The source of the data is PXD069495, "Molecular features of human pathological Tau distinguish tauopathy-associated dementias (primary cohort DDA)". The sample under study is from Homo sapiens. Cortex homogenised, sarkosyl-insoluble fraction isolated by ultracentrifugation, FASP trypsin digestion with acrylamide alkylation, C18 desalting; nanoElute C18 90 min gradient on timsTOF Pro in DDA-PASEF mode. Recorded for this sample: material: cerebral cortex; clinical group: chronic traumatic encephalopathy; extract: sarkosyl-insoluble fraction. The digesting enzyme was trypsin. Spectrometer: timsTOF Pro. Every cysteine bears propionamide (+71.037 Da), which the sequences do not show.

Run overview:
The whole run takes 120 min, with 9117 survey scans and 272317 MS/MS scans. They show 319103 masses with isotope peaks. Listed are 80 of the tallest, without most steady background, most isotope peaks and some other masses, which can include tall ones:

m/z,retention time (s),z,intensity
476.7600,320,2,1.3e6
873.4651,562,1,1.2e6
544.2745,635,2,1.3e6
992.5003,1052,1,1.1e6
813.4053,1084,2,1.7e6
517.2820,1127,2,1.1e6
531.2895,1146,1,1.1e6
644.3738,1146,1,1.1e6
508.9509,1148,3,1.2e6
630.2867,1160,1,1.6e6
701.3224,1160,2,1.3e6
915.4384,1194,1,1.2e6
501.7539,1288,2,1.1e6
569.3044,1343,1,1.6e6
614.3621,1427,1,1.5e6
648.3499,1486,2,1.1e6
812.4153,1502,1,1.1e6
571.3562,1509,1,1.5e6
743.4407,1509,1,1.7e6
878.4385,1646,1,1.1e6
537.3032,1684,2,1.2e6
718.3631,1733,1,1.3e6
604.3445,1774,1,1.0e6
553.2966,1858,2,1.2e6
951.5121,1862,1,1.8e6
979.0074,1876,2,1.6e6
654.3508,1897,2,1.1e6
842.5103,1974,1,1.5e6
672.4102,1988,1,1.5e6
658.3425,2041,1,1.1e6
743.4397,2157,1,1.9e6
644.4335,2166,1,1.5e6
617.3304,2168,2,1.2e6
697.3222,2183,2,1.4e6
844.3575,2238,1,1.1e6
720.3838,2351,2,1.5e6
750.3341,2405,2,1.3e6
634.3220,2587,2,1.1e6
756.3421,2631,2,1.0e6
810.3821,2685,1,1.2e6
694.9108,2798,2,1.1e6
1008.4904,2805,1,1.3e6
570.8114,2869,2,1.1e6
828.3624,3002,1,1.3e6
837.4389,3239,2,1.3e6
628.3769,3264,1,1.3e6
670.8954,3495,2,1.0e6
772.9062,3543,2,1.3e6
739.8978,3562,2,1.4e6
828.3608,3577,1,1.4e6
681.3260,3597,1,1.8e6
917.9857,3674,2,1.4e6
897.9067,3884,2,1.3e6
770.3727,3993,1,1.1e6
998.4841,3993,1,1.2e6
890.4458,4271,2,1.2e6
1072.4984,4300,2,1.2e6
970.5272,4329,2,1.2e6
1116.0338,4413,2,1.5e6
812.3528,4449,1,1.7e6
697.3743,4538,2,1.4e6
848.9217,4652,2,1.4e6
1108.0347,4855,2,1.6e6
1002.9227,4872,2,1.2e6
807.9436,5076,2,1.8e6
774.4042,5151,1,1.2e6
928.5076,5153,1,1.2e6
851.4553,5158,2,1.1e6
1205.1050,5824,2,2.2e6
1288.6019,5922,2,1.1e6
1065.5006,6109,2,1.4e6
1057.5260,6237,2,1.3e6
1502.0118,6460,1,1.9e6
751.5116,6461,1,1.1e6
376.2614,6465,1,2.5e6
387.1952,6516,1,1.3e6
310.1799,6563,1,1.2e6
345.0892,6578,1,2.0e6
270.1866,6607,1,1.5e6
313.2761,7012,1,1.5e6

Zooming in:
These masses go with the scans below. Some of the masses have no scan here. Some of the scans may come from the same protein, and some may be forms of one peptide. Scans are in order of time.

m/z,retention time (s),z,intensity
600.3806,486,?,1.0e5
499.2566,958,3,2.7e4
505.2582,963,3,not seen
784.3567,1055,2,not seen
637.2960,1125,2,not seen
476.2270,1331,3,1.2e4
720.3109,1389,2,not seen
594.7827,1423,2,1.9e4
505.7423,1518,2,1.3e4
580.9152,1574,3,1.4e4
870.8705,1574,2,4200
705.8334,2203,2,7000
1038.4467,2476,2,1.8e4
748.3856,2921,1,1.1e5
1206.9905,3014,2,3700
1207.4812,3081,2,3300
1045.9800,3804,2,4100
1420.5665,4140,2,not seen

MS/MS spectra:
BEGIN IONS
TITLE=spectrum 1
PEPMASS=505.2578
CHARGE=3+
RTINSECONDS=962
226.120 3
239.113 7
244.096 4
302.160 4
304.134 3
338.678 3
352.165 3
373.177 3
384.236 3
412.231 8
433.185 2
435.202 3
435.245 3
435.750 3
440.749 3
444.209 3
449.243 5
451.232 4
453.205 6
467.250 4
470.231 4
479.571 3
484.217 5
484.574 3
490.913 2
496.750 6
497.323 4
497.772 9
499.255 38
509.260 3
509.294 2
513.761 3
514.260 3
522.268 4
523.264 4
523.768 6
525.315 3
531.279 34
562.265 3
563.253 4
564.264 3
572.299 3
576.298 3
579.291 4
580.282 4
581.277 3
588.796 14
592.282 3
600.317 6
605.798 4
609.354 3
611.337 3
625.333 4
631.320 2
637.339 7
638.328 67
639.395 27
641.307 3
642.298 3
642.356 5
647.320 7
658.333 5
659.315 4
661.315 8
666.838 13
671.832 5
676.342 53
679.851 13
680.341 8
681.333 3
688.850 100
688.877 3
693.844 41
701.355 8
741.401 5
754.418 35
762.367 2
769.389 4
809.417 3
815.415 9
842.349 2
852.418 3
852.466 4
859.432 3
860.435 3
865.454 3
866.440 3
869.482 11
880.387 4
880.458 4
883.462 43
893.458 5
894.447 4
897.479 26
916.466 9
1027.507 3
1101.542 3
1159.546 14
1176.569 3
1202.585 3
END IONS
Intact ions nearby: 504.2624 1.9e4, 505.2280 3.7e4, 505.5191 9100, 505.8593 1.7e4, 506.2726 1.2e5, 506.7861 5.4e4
Peptide: HTVDQTRPGAFER, probability 99%
From: Prolow-density lipoprotein receptor-related protein 1 (LRP1, Q07954)
Interpreted peaks:
688.850  y12(2+)
638.328  y11(2+)
676.342  y6
499.255  precursor-18(3+)
531.279  y9(2+)
588.796  y10(2+)
1159.546  y10-17
679.851  y12-18(2+)
815.415  y7-17
916.466  y8-17
680.341  y12-17(2+)
661.315  b12-18(2+)
412.231  internal-TRPG
239.113  b2
453.205  b4
496.750  b9(2+)
658.333  y6-18
659.315  y6-17
451.232  y3
467.250  y8(2+)
244.096  internal-DQ
523.264  b10-18(2+)
580.282  y10-17(2+)
579.291  y5
563.253  b5-18
522.268  y4
605.798  b11(2+)
562.265  y5-17
581.277  b5
435.202  b4-18
226.120  y3(2+)
338.678  y6(2+)
1176.569  y10
444.209  internal-TVDQ

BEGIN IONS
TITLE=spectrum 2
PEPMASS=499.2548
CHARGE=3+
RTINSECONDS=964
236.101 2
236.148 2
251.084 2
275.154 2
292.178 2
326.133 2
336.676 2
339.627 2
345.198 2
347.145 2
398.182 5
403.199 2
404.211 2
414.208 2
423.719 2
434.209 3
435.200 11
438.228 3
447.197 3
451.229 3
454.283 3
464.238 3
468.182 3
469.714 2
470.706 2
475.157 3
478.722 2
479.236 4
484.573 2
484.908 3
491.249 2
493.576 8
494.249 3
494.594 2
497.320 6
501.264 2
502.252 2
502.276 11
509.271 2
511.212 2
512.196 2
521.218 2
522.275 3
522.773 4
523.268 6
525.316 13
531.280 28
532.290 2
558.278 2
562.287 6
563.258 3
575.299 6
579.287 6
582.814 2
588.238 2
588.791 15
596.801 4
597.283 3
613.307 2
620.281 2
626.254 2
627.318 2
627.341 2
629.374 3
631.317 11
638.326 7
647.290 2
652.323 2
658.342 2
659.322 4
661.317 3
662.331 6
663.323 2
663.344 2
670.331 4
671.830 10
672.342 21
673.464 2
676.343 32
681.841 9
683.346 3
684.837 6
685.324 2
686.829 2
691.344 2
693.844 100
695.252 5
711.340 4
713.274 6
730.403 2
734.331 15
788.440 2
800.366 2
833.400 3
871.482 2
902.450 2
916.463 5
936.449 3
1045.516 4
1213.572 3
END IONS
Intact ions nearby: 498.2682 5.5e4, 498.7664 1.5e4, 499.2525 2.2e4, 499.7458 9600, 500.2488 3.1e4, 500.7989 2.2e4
Against scan 1, the neutral mass is about 18.01 Da lighter. Shared peaks include scan 1's y3, y4, y5, y6, y9(2+), y10(2+) and y11(2+). Moved by the same mass, divided by the ion's charge: that scan's b4 to 435.200, b5 to 563.258, b11(2+) to 596.801.
Peptide: HT(-18.01)VDQTRPGAFER, probability 90%
From: Prolow-density lipoprotein receptor-related protein 1 (LRP1, Q07954)
Interpreted peaks:
676.343  y6
531.280  y9(2+)
588.791  y10(2+)
435.200  b4
493.576  precursor-17(3+)
638.326  y11(2+)
523.268  b10(2+)
579.287  y5
916.463  y8-17
1045.516  b10
479.236  b9-17(2+)
659.322  y6-17
522.773  y9-17(2+)
596.801  b11(2+)
522.275  y4
661.317  b12(2+)
451.229  y3
563.258  b5
434.209  y3-17
292.178  a3
658.342  y6-18
647.290  b6-17
652.323  b12-18(2+)

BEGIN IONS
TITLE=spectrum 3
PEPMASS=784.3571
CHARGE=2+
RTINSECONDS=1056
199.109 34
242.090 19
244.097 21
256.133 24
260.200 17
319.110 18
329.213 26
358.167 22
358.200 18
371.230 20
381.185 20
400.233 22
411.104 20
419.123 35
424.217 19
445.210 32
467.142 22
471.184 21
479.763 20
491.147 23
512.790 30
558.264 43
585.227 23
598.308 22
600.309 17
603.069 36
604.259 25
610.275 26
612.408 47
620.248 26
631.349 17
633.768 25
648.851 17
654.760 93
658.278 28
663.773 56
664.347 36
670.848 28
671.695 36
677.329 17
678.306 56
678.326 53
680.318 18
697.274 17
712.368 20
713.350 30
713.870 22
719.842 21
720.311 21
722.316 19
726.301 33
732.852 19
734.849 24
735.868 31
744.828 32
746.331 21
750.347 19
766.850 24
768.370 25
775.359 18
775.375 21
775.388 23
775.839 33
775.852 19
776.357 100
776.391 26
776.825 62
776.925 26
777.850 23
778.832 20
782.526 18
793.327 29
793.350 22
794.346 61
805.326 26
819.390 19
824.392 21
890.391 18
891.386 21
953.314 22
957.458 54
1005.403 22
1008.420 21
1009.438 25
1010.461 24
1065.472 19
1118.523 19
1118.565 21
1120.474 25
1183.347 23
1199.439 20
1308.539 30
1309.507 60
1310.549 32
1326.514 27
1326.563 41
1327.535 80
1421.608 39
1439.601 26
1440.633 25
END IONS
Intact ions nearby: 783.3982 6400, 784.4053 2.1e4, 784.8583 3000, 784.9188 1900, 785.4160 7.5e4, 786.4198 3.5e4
Peptide: KLSGCSQDCEDLK, probability 99%
From: Prolow-density lipoprotein receptor-related protein 1 (LRP1, Q07954)
Interpreted peaks:
654.760  b11(2+)
1309.507  y11-17
663.773  y11(2+)
678.306  y5
1421.608  b12
419.123  internal-DCE
775.839  precursor-17(2+)
1308.539  b11
1326.514  y11
1439.601  y12
329.213  b3
620.248  y10(2+)
793.350  y6
1008.420  y8
720.311  y12(2+)
775.375  b7
775.359  precursor-18(2+)
358.200  y3-17
890.391  b8
260.200  y2

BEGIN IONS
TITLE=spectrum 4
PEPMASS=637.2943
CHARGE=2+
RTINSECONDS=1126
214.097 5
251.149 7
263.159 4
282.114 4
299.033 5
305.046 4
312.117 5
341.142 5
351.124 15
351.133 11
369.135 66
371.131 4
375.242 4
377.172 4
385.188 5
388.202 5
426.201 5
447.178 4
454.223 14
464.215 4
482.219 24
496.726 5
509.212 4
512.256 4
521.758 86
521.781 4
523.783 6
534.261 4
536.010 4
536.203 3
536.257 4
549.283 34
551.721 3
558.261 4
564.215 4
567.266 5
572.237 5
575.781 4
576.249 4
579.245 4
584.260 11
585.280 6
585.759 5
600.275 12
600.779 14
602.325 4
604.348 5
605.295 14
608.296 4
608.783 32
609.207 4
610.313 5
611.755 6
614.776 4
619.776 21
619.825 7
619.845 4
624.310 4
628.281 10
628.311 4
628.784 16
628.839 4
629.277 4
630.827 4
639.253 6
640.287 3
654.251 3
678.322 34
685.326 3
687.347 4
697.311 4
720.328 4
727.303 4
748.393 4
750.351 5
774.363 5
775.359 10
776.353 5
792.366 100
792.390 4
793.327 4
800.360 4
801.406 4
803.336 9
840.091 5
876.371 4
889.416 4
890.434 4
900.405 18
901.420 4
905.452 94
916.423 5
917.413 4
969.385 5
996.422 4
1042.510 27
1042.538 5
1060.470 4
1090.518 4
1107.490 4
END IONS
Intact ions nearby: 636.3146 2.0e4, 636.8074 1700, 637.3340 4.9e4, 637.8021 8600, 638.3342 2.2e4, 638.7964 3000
Peptide: GCHINECLSR, probability 99%
From: Prolow-density lipoprotein receptor-related protein 1 (LRP1, Q07954)
Interpreted peaks:
792.366  y6
905.452  y7
521.758  y8(2+)
369.135  b3
549.283  y4
678.322  y5
608.783  y9(2+)
1042.510  y8
482.219  b4
628.784  precursor-17(2+)
351.124  b3-18
600.779  y9-17(2+) M+1
454.223  a4
600.275  y9-17(2+)
628.281  precursor-18(2+)
251.149  internal-HI
341.142  a3
774.363  y6-18

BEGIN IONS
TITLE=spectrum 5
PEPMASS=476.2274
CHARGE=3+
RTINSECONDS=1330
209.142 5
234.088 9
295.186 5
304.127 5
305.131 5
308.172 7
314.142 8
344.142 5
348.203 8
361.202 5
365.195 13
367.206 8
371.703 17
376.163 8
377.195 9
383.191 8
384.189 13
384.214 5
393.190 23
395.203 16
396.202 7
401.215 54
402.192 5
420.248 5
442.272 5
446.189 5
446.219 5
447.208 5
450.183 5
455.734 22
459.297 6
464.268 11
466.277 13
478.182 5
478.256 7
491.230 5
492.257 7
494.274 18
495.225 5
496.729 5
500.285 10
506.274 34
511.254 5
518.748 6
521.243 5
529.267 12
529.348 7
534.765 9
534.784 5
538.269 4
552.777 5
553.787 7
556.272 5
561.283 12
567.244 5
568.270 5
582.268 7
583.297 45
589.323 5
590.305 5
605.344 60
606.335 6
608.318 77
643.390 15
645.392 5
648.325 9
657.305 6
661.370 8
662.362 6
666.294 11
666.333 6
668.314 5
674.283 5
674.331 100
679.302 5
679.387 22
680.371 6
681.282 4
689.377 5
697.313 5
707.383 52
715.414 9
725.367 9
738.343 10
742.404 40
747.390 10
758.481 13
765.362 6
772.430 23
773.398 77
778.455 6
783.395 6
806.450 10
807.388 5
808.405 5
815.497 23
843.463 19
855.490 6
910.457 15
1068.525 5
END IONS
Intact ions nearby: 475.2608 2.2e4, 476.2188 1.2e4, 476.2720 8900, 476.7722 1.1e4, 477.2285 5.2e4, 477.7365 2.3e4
Peptide: SCPGTHVCVPER, probability 99%
From: Prolow-density lipoprotein receptor-related protein 1 (LRP1, Q07954)
Interpreted peaks:
674.331  y5
773.398  y6
401.215  y3
583.297  y10(2+)
393.190  internal-PGTH
455.734  y7(2+)
395.203  internal-GTHV
910.457  y7
384.189  y3-17
500.285  y4
534.765  y9(2+)
234.088  a2
492.257  internal-PGTHV
657.305  y5-17
1068.525  y9

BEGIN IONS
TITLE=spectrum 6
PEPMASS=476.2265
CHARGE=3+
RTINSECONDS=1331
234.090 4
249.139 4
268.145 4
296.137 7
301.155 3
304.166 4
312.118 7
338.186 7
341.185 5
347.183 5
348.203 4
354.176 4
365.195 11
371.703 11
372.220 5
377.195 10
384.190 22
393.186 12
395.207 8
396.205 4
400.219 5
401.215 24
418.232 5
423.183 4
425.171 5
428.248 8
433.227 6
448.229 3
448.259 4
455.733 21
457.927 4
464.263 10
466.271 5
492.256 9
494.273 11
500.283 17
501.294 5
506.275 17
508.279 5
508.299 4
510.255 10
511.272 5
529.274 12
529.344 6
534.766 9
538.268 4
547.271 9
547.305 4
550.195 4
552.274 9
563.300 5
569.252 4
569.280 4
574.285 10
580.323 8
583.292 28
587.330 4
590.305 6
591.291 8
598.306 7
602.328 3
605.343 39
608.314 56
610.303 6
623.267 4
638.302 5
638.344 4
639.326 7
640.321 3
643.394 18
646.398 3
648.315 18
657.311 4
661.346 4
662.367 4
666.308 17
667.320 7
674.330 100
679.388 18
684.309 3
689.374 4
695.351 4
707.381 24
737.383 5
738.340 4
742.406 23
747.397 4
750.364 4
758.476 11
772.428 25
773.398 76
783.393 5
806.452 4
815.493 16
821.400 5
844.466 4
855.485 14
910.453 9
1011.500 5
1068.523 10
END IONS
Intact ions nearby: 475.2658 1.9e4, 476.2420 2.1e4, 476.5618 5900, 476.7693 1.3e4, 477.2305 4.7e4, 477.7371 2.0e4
The same precursor as scan 5 and at about the same time. The peaks in common include scan 5's y4, y5, y6, y7, y7(2+), y9, y9(2+) and y10(2+).
Peptide: SCPGTHVCVPER, probability 99%
From: Prolow-density lipoprotein receptor-related protein 1 (LRP1, Q07954)
Interpreted peaks:
674.330  y5
773.398  y6
583.292  y10(2+)
401.215  y3
384.190  y3-17
455.733  y7(2+)
666.308  internal-PGTHVC
500.283  y4
393.186  internal-PGTH
1068.523  y9
574.285  y10-18(2+)
910.453  y7
534.766  y9(2+)
492.256  internal-PGTHV
395.207  internal-GTHV
296.137  internal-GTH
1011.500  y8
304.166  y2
234.090  a2

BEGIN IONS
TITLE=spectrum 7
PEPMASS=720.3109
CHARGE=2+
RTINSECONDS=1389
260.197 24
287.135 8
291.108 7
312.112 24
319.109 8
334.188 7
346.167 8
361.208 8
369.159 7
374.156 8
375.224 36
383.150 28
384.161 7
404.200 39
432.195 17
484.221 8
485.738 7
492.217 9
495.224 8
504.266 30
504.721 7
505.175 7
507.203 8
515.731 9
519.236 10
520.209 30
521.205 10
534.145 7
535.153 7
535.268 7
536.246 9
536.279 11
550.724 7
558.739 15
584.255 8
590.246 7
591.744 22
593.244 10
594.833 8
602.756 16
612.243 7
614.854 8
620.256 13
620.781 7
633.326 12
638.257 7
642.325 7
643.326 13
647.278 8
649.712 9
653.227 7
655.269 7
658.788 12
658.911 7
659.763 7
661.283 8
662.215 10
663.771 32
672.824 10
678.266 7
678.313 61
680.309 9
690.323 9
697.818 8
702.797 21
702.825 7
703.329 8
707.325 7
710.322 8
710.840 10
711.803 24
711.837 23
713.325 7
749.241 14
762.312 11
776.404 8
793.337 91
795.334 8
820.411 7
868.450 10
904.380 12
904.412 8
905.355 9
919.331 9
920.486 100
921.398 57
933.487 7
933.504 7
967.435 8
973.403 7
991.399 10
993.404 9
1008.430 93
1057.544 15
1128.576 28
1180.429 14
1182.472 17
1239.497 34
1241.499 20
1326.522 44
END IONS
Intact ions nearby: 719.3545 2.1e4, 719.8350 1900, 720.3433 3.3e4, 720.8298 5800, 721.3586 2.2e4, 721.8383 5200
Against scan 3, the neutral mass is about 128.09 Da lighter. Shared peaks include scan 3's y2, y5, y6, y8, y10(2+), y11 and y11(2+). Moved by the same mass: that scan's b7 to 647.278 (b6 here), b8 to 762.312 (b7 here), b11 to 1180.429 (b10 here).
Peptide: LSGCSQDCEDLK, probability 99%
From: Prolow-density lipoprotein receptor-related protein 1 (LRP1, Q07954)
Interpreted peaks:
1008.430  y8
793.337  y6
678.313  y5
921.398  y7
1326.522  y11
404.200  a4
375.224  y3
1239.497  y10
663.771  y11(2+)
504.266  y4
260.197  y2
711.803  precursor-17(2+)
591.744  y9(2+)
432.195  b4
1182.472  y9
1180.429  b10
620.256  y10(2+)
904.380  y7-17
762.312  b7
991.399  y8-17
919.331  b8-17
647.278  b6
319.109  internal-SGC
661.283  y5-17
505.175  internal-CSQD
504.721  y8(2+)

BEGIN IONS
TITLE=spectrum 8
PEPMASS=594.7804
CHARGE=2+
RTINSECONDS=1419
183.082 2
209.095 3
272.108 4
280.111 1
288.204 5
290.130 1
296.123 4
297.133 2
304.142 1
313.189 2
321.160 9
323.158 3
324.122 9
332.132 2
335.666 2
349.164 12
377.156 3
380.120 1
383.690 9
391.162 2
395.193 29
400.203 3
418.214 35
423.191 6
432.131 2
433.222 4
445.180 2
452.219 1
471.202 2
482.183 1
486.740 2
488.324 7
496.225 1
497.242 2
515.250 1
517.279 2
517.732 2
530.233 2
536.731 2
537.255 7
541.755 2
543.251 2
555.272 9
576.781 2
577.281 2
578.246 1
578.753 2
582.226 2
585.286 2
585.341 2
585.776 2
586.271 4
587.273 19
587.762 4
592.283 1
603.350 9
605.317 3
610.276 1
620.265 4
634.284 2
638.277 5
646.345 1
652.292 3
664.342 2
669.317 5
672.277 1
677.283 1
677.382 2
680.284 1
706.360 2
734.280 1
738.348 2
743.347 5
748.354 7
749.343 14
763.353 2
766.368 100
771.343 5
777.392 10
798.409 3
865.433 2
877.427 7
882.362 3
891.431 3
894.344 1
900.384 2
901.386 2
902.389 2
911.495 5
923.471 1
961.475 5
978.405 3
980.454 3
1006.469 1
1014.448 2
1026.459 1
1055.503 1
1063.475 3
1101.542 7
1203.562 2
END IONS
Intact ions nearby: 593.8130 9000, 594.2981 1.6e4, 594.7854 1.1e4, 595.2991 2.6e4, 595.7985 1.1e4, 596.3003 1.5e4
Peptide: (-17.03)-QPDVPNHPCK, probability 99%
From: Prolow-density lipoprotein receptor-related protein 1 (LRP1, Q07954)
Interpreted peaks:
766.368  y6
418.214  y3
395.193  a4
749.343  y6-17
349.164  internal-PNH
383.690  y6(2+)
555.272  y4
324.122  b3
321.160  y2
423.191  b4
771.343  b7
669.317  y5
743.347  a7
272.108  internal-PC
620.265  internal-PNHPC
433.222  y7(2+)
586.271  precursor-17(2+)
296.123  a3
980.454  y8
652.292  y5-17
400.203  y3-18
209.095  b2
634.284  b6
585.776  precursor-18(2+)
865.433  y7

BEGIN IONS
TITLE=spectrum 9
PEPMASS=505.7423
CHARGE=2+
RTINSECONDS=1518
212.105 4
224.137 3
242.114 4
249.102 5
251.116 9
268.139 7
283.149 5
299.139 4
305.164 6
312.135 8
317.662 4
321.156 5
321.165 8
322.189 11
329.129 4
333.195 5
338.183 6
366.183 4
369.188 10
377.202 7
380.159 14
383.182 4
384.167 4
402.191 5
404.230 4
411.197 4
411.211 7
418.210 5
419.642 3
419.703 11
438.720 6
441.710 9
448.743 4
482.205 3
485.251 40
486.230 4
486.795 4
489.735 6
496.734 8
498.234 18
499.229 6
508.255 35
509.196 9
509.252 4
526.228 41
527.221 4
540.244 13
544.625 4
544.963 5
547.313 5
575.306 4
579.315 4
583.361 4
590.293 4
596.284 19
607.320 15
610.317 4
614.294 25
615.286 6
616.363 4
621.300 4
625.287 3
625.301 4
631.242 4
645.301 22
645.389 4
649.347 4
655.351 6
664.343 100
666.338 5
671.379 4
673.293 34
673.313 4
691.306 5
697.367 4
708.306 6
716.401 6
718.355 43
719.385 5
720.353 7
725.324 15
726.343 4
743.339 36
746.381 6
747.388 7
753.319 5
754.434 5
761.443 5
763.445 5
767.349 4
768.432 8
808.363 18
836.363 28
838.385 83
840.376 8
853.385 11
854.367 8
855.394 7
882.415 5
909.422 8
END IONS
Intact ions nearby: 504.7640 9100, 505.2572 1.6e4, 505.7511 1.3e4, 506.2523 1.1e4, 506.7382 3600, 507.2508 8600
Peptide: TACGVGEFR, probability 99%
From: Prolow-density lipoprotein receptor-related protein 1 (LRP1, Q07954)
Interpreted peaks:
664.343  y6
838.385  y7
508.255  y4
836.363  b8
808.363  a8
607.320  y5
322.189  y2
419.703  y7(2+)
909.422  y8
496.734  precursor-18(2+)
305.164  y2-17
329.129  b3-18
590.293  y5-17

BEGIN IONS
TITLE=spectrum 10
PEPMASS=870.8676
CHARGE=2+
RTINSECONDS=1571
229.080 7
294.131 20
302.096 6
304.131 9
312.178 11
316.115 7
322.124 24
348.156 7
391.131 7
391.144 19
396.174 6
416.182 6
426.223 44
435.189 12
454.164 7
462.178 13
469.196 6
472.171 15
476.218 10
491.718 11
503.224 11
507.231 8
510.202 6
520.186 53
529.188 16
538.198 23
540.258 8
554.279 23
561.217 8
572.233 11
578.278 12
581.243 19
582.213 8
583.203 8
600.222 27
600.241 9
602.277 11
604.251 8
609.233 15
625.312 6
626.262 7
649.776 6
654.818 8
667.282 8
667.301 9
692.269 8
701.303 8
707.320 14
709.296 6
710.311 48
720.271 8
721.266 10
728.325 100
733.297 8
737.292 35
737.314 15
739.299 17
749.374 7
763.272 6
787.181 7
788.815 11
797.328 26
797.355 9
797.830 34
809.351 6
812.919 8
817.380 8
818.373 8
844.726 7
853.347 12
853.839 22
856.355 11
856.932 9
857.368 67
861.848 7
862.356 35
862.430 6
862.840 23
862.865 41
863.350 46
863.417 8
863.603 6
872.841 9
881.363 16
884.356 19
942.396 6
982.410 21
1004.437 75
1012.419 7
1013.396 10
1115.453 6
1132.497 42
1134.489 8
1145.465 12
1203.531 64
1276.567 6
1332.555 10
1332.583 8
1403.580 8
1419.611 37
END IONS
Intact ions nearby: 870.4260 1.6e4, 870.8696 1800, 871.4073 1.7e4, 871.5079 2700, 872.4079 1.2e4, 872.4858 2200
Peptide: FCSEAQFECQNHR, probability 99%
From: Prolow-density lipoprotein receptor-related protein 1 (LRP1, Q07954)
Interpreted peaks:
728.325  y5
1004.437  y7
857.368  y6
1203.531  y9
520.186  b4-18
710.311  y11(2+)
426.223  y3
1132.497  y8
862.865  precursor-17(2+) M+1
1419.611  y11
862.356  precursor-17(2+)
737.292  b6
797.830  y12(2+) M+1
797.328  y12(2+)
322.124  b2
538.198  b4
554.279  y4
294.131  a2
581.243  a5
884.356  b7
391.144  b3-18
609.233  b5
788.815  y12-17(2+)
602.277  y9(2+)
312.178  y2
476.218  internal-EAQF
1013.396  b8
1332.583  y10
701.303  y11-18(2+)
720.271  b6-17
391.131  internal-CSE
510.202  a4
709.296  a6

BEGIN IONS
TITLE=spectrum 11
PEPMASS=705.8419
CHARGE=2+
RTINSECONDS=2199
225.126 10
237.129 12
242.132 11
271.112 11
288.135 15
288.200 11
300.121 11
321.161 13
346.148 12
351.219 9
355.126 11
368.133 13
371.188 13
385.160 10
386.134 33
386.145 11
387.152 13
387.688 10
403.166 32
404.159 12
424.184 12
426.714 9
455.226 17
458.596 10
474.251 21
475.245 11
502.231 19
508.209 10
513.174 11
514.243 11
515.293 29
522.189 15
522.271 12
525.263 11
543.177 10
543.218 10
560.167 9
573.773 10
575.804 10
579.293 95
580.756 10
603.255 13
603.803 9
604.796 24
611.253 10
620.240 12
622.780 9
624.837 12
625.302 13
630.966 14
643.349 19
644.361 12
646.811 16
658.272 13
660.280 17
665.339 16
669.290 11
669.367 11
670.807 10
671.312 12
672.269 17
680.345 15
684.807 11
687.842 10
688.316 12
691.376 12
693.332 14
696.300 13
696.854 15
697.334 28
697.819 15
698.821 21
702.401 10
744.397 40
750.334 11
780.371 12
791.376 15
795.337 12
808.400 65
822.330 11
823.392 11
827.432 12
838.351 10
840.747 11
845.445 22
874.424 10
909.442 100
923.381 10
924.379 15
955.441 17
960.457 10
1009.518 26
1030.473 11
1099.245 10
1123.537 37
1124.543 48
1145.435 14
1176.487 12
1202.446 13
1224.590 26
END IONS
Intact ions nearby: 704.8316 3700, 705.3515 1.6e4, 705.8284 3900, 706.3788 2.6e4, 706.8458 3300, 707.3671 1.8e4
Peptide: WTDVTTQGSM(+15.99)IR, probability 99%
From: Prolow-density lipoprotein receptor-related protein 1 (LRP1, Q07954)
Interpreted peaks:
909.442  y8
579.293  y5
808.400  y7
1124.543  y10 M+1
744.397  y7-64
1123.537  y10
403.166  b3
515.293  y5-64
697.334  precursor-17(2+)
1224.590  y11
845.445  y8-64
643.349  y6-64
502.231  b4
455.226  y8(2+)
791.376  y7-17
288.135  b2
522.271  y4
288.200  y2

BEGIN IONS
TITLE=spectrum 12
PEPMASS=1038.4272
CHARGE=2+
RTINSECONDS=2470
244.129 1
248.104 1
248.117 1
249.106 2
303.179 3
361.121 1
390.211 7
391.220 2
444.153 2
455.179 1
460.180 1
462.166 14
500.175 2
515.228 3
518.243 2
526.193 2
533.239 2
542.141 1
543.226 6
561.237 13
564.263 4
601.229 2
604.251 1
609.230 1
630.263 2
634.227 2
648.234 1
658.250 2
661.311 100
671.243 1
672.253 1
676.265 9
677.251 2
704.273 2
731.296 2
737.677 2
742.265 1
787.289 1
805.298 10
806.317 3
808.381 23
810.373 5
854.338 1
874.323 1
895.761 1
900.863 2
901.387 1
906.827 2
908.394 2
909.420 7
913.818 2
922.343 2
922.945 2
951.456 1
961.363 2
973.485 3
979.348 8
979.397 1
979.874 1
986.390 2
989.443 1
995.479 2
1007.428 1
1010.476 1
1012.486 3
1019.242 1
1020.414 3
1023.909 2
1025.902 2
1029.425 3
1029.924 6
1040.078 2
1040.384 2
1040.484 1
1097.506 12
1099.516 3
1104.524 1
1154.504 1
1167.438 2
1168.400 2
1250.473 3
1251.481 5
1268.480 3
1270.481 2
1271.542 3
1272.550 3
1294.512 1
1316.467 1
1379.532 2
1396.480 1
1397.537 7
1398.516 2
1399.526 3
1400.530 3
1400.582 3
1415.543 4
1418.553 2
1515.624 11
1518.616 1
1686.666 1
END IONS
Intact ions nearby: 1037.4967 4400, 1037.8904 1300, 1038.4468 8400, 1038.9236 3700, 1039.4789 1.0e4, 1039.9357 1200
Peptide: TCADVDECSTTFPCSQR, probability 99%
From: Prolow-density lipoprotein receptor-related protein 1 (LRP1, Q07954)
Interpreted peaks:
661.311  y5
808.381  y6
462.166  b4
561.237  b5
1097.506  y9
1515.624  y12
805.298  b7
676.265  b6
979.348  b8
909.420  y7
390.211  y3
1397.537  b12-18
543.226  b5-18
1029.924  precursor-17(2+)
564.263  y4
1415.543  b12
1272.550  y10 M+1
1271.542  y10
1029.425  precursor-18(2+)
303.179  y2
1250.473  b11-18
1400.582  y11
1268.480  b11
533.239  a5
444.153  b4-18
1167.438  b10
900.863  y15(2+)
658.250  b6-18
1686.666  b14
248.104  a2
1010.476  y8
361.121  internal-CAD
787.289  b7-18
979.397  y16-17(2+)

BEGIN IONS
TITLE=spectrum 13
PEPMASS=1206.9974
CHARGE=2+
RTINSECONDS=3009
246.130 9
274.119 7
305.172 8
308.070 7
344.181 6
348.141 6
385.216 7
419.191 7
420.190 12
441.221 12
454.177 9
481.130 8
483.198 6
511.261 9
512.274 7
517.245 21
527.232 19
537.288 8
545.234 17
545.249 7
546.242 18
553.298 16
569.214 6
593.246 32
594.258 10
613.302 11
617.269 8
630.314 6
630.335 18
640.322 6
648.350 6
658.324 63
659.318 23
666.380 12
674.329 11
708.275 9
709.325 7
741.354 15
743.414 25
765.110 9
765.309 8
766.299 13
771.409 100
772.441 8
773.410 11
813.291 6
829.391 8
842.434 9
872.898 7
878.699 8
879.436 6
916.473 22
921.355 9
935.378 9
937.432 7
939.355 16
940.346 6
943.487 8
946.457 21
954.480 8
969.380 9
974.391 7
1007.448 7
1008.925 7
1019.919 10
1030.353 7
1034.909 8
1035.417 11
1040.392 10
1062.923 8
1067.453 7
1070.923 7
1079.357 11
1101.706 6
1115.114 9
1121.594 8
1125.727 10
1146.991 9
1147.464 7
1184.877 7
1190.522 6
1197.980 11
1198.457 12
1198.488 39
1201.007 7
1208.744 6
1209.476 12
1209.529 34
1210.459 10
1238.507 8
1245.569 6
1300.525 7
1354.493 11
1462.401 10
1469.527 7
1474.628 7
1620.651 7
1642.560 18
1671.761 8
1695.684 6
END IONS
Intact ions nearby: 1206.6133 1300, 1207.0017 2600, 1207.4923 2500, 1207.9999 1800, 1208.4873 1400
Peptide: CVAEALLCNGQDDCGDSSDER, probability 99%
From: Prolow-density lipoprotein receptor-related protein 1 (LRP1, Q07954)
Interpreted peaks:
771.409  b7
658.324  b6
1198.488  precursor-17(2+)
593.246  y5
743.414  a7
517.245  a5
527.232  b5-18
1642.560  y14
545.234  b5
939.355  y8
1035.417  y18(2+) M+1
1354.493  y12
1197.980  precursor-18(2+)
708.275  y6
921.355  y8-18
246.130  a2
765.309  y7
1034.909  y18(2+)
419.191  y3
1474.628  b13
274.119  b2
640.322  b6-18
813.291  y14-17(2+)

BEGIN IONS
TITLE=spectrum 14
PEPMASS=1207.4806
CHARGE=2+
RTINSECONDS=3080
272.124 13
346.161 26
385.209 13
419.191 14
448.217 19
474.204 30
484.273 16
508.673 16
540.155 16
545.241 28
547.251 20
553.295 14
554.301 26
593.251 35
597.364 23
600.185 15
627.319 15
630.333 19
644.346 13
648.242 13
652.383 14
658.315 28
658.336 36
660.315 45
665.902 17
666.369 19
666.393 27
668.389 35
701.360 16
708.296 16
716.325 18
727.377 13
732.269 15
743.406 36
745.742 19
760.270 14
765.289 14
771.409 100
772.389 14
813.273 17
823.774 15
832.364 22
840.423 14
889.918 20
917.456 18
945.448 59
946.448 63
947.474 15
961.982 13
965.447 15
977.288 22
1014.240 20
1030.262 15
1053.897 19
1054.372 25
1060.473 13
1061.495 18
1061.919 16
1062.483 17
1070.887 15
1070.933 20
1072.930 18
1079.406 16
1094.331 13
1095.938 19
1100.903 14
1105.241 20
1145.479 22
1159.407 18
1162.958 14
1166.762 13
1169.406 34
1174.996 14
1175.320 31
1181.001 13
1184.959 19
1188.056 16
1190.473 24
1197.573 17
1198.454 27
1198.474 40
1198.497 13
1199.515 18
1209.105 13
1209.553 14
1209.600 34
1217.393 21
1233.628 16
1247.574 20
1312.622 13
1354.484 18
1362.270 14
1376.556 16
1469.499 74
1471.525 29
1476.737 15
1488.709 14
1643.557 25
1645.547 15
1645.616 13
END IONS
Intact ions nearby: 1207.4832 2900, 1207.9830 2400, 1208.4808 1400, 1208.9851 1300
Relative to scan 13, the neutral mass is about 0.97 Da heavier. Recurring here: that scan's b5, b6, b7, y3, y5 and y12. Moved by the same mass: that scan's y14 to 1643.557.
Peptide: CVAEALLCN(+0.98)GQDDCGDSSDER, probability 99%
From: Prolow-density lipoprotein receptor-related protein 1 (LRP1, Q07954)
Interpreted peaks:
771.409  b7
1469.499  y13
946.448  b8 M+1
945.448  b8
1198.474  precursor-18(2+)
593.251  y5
1169.406  y10
474.204  b4
545.241  b5
658.315  b6
1054.372  y9
1643.557  y14
1070.933  y19(2+)
630.333  a6
1354.484  y12
917.456  a8
813.273  y14-18(2+)
1061.919  y19-18(2+)
419.191  y3
765.289  y7
1060.473  b9
272.124  internal-AEA
385.209  internal-AEAL

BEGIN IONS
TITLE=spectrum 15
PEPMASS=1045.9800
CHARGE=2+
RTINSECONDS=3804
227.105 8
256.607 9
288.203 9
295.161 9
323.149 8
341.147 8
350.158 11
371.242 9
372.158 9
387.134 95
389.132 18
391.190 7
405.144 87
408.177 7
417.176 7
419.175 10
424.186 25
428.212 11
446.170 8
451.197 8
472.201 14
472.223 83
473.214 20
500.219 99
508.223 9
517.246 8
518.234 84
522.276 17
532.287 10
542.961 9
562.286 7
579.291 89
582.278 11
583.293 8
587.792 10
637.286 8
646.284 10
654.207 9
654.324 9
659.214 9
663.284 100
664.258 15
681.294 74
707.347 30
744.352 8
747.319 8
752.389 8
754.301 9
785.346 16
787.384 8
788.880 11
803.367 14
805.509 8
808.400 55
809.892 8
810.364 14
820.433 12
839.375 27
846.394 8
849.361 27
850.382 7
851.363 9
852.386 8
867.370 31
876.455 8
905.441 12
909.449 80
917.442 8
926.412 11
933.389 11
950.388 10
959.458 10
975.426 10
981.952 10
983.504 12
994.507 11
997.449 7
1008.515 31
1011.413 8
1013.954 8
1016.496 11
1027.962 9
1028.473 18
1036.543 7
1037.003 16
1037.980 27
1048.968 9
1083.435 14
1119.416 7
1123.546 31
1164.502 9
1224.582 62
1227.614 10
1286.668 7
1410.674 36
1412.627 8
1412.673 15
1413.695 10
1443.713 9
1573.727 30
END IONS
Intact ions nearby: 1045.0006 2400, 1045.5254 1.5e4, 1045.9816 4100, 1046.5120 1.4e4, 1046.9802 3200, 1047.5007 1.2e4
Against scan 11, this peptide measures about 680.28 Da heavier. The peaks in common include scan 11's y2, y4, y5, y7, y8, y10 and y11. Shifted by that mass: scan 11's b3 to 1083.435 (b8 here).
Peptide: EQM(+15.99)IYWTDVTTQGSM(+15.99)IR, probability 99%
From: Prolow-density lipoprotein receptor-related protein 1 (LRP1, Q07954)
Interpreted peaks:
663.284  b5-18
500.219  b4-18
387.134  b3-18
579.291  y5
405.144  b3
518.234  b4
909.449  y8
681.294  b5
1224.582  y11
808.400  y7
1410.674  y12
1008.515  y9
867.370  b6
1123.546  y10
1573.727  y13
707.347  y6
839.375  a6
849.361  b6-18
522.276  y4
664.258  b5-17
1083.435  b8
371.242  y3-64
288.203  y2
1164.502  b9-18
787.384  y13(2+)
917.442  y15(2+)
341.147  b3-64
451.197  internal-YWT

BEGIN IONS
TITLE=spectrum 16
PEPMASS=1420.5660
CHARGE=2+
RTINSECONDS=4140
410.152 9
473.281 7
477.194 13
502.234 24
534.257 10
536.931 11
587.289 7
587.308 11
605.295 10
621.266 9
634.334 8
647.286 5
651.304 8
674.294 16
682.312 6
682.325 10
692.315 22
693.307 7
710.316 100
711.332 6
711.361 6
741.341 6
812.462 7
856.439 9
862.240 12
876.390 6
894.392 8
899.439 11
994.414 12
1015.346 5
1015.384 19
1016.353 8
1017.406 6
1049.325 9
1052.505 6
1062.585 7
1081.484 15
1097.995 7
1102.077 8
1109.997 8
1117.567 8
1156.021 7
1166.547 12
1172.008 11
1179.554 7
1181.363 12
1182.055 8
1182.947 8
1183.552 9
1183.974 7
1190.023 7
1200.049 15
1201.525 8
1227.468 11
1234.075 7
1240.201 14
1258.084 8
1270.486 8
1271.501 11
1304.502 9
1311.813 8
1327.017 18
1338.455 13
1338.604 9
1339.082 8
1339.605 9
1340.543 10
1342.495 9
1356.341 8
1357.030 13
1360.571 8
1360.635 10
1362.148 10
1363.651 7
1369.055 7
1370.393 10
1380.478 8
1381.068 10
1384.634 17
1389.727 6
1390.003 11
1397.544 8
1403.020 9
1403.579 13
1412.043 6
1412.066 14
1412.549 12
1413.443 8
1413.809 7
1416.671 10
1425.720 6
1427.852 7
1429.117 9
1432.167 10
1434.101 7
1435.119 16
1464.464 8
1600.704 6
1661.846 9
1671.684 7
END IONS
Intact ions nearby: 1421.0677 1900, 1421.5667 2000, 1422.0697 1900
Peptide: TSLCYAPSWVCDGANDCGDYSDER, probability 60%; or none of these, probability 40%
From: Prolow-density lipoprotein receptor-related protein 1 (LRP1, Q07954), if the peptide is right
Interpreted peaks:
710.316  b6
692.315  b6-18
1015.384  y8
1412.549  precursor-17(2+) M+1
682.325  a6
621.266  b5-18
894.392  b8
1182.947  y20(2+)
1179.554  b10
1412.043  precursor-17(2+)
876.390  b8-18

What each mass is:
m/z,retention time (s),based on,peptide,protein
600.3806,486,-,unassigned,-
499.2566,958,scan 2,HT(-18.01)VDQTRPGAFER,LRP1
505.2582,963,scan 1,HTVDQTRPGAFER,LRP1
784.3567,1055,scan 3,KLSGCSQDCEDLK,LRP1
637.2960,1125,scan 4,GCHINECLSR,LRP1
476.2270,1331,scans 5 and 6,SCPGTHVCVPER,LRP1
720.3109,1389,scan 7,LSGCSQDCEDLK,LRP1
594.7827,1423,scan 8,(-17.03)-QPDVPNHPCK,LRP1
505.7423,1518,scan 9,TACGVGEFR,LRP1
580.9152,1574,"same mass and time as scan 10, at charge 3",FCSEAQFECQNHR,LRP1
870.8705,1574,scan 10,FCSEAQFECQNHR,LRP1
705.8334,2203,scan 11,WTDVTTQGSM(+15.99)IR,LRP1
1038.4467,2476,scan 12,TCADVDECSTTFPCSQR,LRP1
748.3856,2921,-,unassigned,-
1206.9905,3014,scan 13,CVAEALLCNGQDDCGDSSDER,LRP1
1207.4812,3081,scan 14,CVAEALLCN(+0.98)GQDDCGDSSDER,LRP1
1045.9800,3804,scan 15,EQM(+15.99)IYWTDVTTQGSM(+15.99)IR,LRP1
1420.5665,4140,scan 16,TSLCYAPSWVCDGANDCGDYSDER (uncertain),"LRP1, if the peptide is right"

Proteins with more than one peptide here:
- Scans 1, 2, 3, 4, 5, 6, 7, 8, 9, 10, 11, 12, 13, 14 and 15: 12 peptides of Prolow-density lipoprotein receptor-related protein 1 (LRP1, Q07954). These scans cover residues 2310-2322, 2603-2611, 2733-2745, 2780-2791, 2917-2960, 2979-2995, 3068-3084 and 3286-3295 of its 4544 residues. Scan 16 may belong here too.